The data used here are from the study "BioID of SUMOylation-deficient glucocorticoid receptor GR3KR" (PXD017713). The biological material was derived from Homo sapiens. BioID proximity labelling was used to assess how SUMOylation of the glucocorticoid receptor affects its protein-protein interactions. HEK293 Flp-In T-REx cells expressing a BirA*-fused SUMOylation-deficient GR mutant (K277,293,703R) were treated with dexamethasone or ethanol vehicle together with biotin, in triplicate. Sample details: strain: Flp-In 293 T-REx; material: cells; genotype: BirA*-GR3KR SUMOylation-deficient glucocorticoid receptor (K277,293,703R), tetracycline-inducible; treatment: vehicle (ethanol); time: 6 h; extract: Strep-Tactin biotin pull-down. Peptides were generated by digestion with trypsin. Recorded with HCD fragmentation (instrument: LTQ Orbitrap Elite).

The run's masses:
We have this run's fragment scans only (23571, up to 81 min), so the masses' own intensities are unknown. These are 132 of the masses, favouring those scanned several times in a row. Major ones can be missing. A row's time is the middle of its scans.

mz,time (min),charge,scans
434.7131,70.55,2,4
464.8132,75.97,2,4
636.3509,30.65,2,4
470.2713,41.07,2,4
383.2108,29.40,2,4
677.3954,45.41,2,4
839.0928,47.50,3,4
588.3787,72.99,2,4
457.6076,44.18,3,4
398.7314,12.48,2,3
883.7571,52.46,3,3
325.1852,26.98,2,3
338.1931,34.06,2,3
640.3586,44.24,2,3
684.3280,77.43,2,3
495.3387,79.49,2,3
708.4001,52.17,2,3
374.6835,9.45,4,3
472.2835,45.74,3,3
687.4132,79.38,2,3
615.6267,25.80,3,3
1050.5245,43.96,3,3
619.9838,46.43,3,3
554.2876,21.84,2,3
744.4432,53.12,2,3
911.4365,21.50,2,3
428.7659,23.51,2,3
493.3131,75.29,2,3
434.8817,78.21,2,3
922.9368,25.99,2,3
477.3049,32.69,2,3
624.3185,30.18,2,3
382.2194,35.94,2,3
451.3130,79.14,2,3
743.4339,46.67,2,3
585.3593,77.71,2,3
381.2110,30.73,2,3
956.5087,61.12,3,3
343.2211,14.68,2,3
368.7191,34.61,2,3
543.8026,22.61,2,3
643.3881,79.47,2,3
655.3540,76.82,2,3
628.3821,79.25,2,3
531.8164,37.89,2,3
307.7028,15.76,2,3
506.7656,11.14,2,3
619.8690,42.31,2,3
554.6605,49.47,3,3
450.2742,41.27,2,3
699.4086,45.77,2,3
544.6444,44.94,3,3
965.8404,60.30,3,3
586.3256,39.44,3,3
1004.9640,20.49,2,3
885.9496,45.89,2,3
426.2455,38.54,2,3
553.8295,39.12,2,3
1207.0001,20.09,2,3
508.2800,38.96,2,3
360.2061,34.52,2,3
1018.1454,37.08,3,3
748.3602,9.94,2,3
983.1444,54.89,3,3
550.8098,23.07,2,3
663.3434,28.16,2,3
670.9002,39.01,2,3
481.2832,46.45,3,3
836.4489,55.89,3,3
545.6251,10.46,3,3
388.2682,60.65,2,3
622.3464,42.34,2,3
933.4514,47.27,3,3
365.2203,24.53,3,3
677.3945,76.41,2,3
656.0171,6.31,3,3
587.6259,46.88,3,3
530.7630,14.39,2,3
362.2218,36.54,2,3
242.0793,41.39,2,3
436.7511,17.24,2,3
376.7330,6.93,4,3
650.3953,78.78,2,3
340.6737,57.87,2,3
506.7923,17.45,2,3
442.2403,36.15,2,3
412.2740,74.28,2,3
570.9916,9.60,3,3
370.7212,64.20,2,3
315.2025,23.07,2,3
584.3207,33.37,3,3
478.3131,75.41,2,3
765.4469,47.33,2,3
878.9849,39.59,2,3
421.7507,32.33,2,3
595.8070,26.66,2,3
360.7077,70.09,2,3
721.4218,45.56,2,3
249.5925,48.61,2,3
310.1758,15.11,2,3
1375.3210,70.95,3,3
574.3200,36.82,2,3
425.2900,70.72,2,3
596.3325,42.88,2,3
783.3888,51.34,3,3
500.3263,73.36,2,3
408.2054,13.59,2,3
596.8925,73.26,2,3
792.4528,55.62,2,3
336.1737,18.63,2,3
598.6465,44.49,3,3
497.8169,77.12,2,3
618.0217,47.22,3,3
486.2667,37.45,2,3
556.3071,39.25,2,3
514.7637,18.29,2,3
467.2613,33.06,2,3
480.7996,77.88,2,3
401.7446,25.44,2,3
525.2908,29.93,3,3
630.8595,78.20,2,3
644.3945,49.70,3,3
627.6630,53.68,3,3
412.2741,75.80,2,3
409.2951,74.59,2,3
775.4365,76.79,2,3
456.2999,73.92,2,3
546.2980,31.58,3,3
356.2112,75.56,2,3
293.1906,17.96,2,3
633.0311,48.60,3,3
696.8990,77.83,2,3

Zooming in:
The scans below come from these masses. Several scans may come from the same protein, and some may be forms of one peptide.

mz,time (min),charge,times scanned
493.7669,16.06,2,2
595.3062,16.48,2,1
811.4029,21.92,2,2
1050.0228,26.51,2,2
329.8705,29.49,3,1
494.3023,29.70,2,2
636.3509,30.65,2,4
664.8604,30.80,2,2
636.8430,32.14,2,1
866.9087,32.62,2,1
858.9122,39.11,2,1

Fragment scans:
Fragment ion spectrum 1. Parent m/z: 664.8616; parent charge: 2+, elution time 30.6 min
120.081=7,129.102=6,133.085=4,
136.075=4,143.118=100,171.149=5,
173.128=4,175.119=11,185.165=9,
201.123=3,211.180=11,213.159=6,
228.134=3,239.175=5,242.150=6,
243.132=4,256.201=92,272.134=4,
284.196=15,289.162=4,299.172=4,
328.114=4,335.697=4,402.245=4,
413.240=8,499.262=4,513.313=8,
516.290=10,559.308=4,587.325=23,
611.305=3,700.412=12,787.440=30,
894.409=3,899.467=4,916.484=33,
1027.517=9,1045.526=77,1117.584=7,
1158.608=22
Peak annotations: y1 +R (175.119); y2 +N (289.162); y3 +L (402.245); y4 +N (516.290); y5 +A (587.325); y6 +I (700.412); y7 +S (787.440); y8 +E (916.484); y9 +E (1045.526); y10 +L (1158.608); b2 +[Carbamidomethyl]-LL (284.196); b3 +E (413.240); y2-NH3 (272.134); y4-NH3 (499.262); y9-H2O (1027.517); b5-H2O (611.305); a1 (143.118); a2 (256.201); internal-SI-CO (173.128); internal-SI (201.123); internal-NL (228.134); internal-LE (243.132); internal-IAN (299.172)
Suggested sequence: [Carbamidomethyl]-LLEESIANLNR
Probability: 85%
From: Glucocorticoid receptor (NR3C1, P04150)

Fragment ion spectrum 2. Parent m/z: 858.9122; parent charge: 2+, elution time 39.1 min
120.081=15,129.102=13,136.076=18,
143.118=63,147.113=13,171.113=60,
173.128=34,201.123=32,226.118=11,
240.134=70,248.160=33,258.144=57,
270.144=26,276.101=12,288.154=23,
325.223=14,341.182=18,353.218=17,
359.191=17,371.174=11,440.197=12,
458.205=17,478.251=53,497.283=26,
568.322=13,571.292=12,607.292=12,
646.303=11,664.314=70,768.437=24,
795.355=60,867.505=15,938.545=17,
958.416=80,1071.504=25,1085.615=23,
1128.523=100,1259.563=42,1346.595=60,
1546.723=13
Peak annotations: y1 +K (147.113); y2 +T (248.160); y4 +TE (478.251); y5 +E (607.292); y6 +G (664.314); y7 +M (795.355); y8 +Y (958.416); y9 +L (1071.504); y10 +G (1128.523); y11 +M (1259.563); y12 +S (1346.595); y14 +SL (1546.723); b2 +AV (171.113); b3 +S (258.144); y1-H2O (129.102); y3-H2O (359.191); y6-H2O (646.303); b3-H2O (240.134); b4-H2O (353.218); b6-H2O (571.292); a2 (143.118); internal-SL-CO (173.128); internal-SL (201.123); internal-SLS-H2O (270.144); internal-SMG (276.101); internal-SLS (288.154); Imm-Y (136.076)
Suggested sequence: AVSLSMGLYMGETETK
Probability: 99%
From: Glucocorticoid receptor (NR3C1, P04150)
Probably mixed in: SSGPTSLFAVTVAPPGAR [z=2] - y5 (497.283); y6 (568.322); y8 (768.437); y9 (867.505); y10 (938.545); y11 (1085.615)

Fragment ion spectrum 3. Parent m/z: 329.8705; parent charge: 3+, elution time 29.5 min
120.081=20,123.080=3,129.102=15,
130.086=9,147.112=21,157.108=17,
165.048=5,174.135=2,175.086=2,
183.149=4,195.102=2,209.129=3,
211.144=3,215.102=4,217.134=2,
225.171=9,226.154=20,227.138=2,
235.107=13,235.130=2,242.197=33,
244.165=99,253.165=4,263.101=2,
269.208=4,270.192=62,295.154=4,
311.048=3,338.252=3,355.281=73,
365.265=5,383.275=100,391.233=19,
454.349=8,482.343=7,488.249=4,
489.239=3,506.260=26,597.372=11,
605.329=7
Peak annotations: y1 +K (147.112); y2 +P (244.165); y3 +F (391.233); y4 +D (506.260); y5 +V (605.329); b2 +RL (270.192); b3 +L (383.275); b4 +V (482.343); b5 +D (597.372); y1-H2O (129.102); y1-NH3 (130.086); y2-H2O (226.154); y2-NH3 (227.138); y4-H2O (488.249); b2-NH3 (253.165); b3-H2O (365.265); a2 (242.197); a3 (355.281); a4 (454.349); internal-VD (215.102); internal-DF-CO (235.107); internal-DF (263.101); Imm-F (120.081)
Suggested sequence: RLLVDFPK
Probability: 99%
From: Glucocorticoid receptor (NR3C1, P04150)

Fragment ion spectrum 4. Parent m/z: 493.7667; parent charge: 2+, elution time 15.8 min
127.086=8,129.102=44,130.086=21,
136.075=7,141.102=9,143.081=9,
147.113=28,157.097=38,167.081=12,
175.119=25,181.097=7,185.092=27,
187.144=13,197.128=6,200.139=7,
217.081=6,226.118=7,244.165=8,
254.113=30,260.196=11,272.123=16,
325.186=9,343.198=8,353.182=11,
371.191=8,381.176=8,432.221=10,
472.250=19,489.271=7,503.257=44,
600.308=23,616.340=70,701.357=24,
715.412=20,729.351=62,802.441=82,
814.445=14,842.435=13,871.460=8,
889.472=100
Peak annotations: y1 +R (175.119); y3 +QE (432.221); y4 +A (503.257); y5 +L (616.340); y6 +V (715.412); y7 +S (802.441); y8 +S (889.472); b2 +PS (185.092); b3 +S (272.123); b4 +V (371.191); y8-H2O (871.460); b2-H2O (167.081); b3-H2O (254.113); b4-H2O (353.182); a2 (157.097); a4 (343.198)
Suggested sequence: PSSVLAQER
Probability: 99%
From: Glucocorticoid receptor (NR3C1, P04150)

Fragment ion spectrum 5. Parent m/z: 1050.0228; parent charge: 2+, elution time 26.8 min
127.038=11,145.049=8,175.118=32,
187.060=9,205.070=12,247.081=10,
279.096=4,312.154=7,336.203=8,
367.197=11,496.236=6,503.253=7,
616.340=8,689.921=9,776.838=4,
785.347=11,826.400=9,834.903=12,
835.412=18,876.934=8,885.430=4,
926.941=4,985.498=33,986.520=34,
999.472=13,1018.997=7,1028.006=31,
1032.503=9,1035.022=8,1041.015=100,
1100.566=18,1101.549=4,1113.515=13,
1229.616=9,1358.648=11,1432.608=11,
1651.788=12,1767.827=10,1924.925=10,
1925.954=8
Relative to scan 4, the neutral mass is about 1112.51 Da heavier. Shared peaks include scan 4's y1, y4 and y5.
Peak annotations: y1 +R (175.118); y4 +AQE (503.253); y5 +L (616.340); y9 (986.520); y10 +N (1100.566); y11 +E (1229.616); y12 +E (1358.648); y16^2+ (885.430); y18^2+ +SL (985.498); b9 (999.472); b10 +N (1113.515); b18 (1924.925); y15-NH3 (1651.788); y15-NH3^2+ (826.400); y16-NH3^2+ (876.934); b3-H2O (312.154); prec-H2O^2+ (1041.015)
Suggested sequence: ESLTPGREENPSSVLAQER
Probability: 99%
From: Glucocorticoid receptor (NR3C1, P04150)

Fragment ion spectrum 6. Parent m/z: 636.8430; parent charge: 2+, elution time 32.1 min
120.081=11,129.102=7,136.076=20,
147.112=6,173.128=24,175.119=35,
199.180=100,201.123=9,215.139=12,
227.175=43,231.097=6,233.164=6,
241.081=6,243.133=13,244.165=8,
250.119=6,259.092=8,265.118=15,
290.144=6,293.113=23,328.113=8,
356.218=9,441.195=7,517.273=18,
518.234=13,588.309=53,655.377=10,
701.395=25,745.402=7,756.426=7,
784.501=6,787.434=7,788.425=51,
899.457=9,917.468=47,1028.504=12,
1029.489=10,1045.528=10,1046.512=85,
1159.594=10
Peak annotations: y1 +R (175.119); y2 +N[Deamidated] (290.144); y4 +NL (517.273); y5 +A (588.309); y6 +I (701.395); y7 +S (788.425); y8 +E (917.468); y9 +E (1046.512); y10 +L (1159.594); b2 +LL (227.175); b3 +E (356.218); y8-H2O (899.457); y9-H2O (1028.504); y9-NH3 (1029.489); a2 (199.180); internal-SI-CO (173.128); internal-SI (201.123); internal-LE-CO (215.139); internal-EE-CO (231.097); internal-EE-H2O (241.081); internal-LE (243.133); internal-EE (259.092)
Suggested sequence: LLEESIANLN[Deamidated]R
Probability: 98%
From: Glucocorticoid receptor (NR3C1, P04150)

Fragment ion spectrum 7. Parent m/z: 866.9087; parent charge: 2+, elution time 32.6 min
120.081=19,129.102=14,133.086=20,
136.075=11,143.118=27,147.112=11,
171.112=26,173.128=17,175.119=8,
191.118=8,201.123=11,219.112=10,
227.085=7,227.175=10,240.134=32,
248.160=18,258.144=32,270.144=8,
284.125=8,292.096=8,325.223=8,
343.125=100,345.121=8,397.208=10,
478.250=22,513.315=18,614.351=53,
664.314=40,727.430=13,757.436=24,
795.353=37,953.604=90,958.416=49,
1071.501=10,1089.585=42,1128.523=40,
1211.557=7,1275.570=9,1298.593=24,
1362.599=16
Relative to scan 2, the neutral mass is about 15.99 Da heavier. Shared peaks include scan 2's y1, y2, y4, y6, y7, y8, y9 and y10. Moved by the same mass: scan 2's y12 to 1362.599.
Peak annotations: y1 +K (147.112); y2 +T (248.160); y4 +TE (478.250); y6 +GE (664.314); y7 +M (795.353); y8 +Y (958.416); y9 +L (1071.501); y10 +G (1128.523); y12 +SM[Oxidation] (1362.599); b2 +AV (171.112); b3 +S (258.144); y1-H2O (129.102); y11-CH4SO (1211.557); y12-CH4SO (1298.593); b3-H2O (240.134); a2 (143.118); internal-SL-CO (173.128); internal-SL (201.123); internal-SM[Oxidation]G (292.096); Imm-Y (136.075)
Suggested sequence: AVSLSM[Oxidation]GLYMGETETK
Probability: 99%
From: Glucocorticoid receptor (NR3C1, P04150)

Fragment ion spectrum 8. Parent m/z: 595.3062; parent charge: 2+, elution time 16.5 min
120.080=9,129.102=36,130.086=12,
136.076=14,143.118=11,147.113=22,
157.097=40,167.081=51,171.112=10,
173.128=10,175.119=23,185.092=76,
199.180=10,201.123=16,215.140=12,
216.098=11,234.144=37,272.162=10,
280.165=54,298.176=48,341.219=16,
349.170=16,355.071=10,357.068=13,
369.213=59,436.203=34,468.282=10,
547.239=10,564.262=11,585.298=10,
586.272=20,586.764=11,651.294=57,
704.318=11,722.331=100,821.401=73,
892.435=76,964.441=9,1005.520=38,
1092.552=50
Peak annotations: y1 +K (147.113); y2 +S (234.144); y3 +D (349.170); y4 +S (436.203); y5 +Q (564.262); y6 +S (651.294); y7 +A (722.331); y8 +V (821.401); y9 +A (892.435); y10 +L (1005.520); y11 +S (1092.552); b2 +PS (185.092); b3 +L (298.176); b4 +A (369.213); b5 +V (468.282); y1-H2O (129.102); y1-NH3 (130.086); y5-NH3 (547.239); y7-H2O (704.318); b2-H2O (167.081); b3-H2O (280.165); a2 (157.097); a4 (341.219); internal-AV-CO (143.118); internal-AV (171.112); internal-SL-CO (173.128); internal-SL (201.123); internal-SQ (216.098); internal-SLA (272.162)
Suggested sequence: PSLAVASQSDSK
Probability: 99%
From: Glucocorticoid receptor (NR3C1, P04150)

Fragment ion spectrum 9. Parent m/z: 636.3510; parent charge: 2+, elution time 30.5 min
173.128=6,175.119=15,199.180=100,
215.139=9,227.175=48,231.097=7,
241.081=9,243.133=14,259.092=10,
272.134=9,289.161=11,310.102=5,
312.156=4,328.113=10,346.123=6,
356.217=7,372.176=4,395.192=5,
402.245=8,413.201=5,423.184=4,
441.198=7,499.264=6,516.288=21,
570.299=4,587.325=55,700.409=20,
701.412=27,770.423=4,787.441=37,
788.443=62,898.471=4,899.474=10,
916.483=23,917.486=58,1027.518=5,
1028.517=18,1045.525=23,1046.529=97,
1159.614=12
Relative to scan 1, this peptide measures about 57.02 Da lighter. The peaks in common include scan 1's y2, y3, y4, y5, y6, y7, y8 and y9. Moved by the same mass: scan 1's b2 to 227.175, b3 to 356.217.
Peak annotations: y1 +R (175.119); y2 +N (289.161); y3 +L (402.245); y4 +N (516.288); y5 +A (587.325); y6 +I (700.409); y7 +S (787.441); y8 +E (916.483); y9 +E (1045.525); b2 +LL (227.175); b3 +E (356.217); y2-NH3 (272.134); y4-NH3 (499.264); y5-NH3 (570.299); y8-H2O (898.471); y9-H2O (1027.518); a2 (199.180); internal-LE-CO (215.139); internal-EE-CO (231.097); internal-EE-H2O (241.081); internal-LE (243.133); internal-EE (259.092); internal-EES-H2O (328.113); internal-EES (346.123); internal-LEE (372.176)
Suggested sequence: LLEESIANLNR
Probability: 99%
From: Glucocorticoid receptor (NR3C1, P04150)

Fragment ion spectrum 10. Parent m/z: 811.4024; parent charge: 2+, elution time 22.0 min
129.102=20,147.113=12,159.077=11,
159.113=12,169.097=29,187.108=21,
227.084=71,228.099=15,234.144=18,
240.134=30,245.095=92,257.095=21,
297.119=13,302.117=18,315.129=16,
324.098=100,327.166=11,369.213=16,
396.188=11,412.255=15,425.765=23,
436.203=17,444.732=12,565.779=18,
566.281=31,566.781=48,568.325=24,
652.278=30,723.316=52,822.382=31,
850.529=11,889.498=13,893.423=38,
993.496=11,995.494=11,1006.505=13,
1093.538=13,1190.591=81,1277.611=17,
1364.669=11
Relative to scan 8, the neutral mass is about 432.19 Da heavier. Shared peaks include that scan's y1, y2 and y4.
Peak annotations: y1 +K (147.113); y2 +S (234.144); y4 +SD (436.203); y6 +SQ[Deamidated] (652.278); y7 +A (723.316); y8 +V (822.382); y9 +A (893.423); y10 +L (1006.505); y11 +S (1093.538); y12 +P (1190.591); y13 +S (1277.611); y14 +S (1364.669); b2 +VS (187.108); y1-H2O (129.102); b2-H2O (169.097); b3-H2O (240.134); b4-H2O (327.166); a2 (159.113); internal-SA (159.077); internal-PSLA (369.213)
Suggested sequence: VSASSPSLAVASQ[Deamidated]SDSK
Probability: 98%
From: Glucocorticoid receptor (NR3C1, P04150)

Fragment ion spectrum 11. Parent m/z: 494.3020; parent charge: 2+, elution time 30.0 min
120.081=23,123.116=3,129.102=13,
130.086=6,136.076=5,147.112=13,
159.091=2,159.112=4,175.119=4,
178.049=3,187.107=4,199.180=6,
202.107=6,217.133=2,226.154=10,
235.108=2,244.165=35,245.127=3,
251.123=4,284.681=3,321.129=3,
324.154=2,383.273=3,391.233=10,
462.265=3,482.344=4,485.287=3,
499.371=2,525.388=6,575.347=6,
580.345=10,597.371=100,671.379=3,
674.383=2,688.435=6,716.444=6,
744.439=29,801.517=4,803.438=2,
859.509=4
Same neutral mass as scan 3, in a different charge state and at about the same time. The peaks in common include that scan's b3, b4, b5, y1, y2 and y3.
Peak annotations: y1 +K (147.112); y2 +P (244.165); y3 +F (391.233); b3 +RLL (383.273); b4 +V (482.344); b5 +D (597.371); b6 +F (744.439); y1-H2O (129.102); y1-NH3 (130.086); y2-H2O (226.154); b5-NH3 (580.345); a6 (716.444); internal-FP-CO (217.133); internal-FP (245.127); Imm-F (120.081)
Suggested sequence: RLLVDFPK
Probability: 99%
From: Glucocorticoid receptor (NR3C1, P04150)

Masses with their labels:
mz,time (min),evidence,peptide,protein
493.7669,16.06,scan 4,PSSVLAQER,NR3C1
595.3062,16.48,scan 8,PSLAVASQSDSK,NR3C1
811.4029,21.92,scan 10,VSASSPSLAVASQ[Deamidated]SDSK,NR3C1
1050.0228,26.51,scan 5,ESLTPGREENPSSVLAQER,NR3C1
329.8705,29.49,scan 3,RLLVDFPK,NR3C1
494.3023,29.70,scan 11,RLLVDFPK,NR3C1
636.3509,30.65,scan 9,LLEESIANLNR,NR3C1
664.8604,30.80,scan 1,[Carbamidomethyl]-LLEESIANLNR,NR3C1
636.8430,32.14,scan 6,LLEESIANLN[Deamidated]R,NR3C1
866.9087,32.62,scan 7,AVSLSM[Oxidation]GLYMGETETK,NR3C1
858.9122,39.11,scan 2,AVSLSMGLYMGETETK,NR3C1

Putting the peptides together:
- Scans 1, 2, 3, 4, 5, 6, 7, 8, 9, 10 and 11: 7 peptides of Glucocorticoid receptor (NR3C1, P04150). These scans cover residues 5-23, 41-57, 60-67, 81-96 and 121-131 of its 777 residues.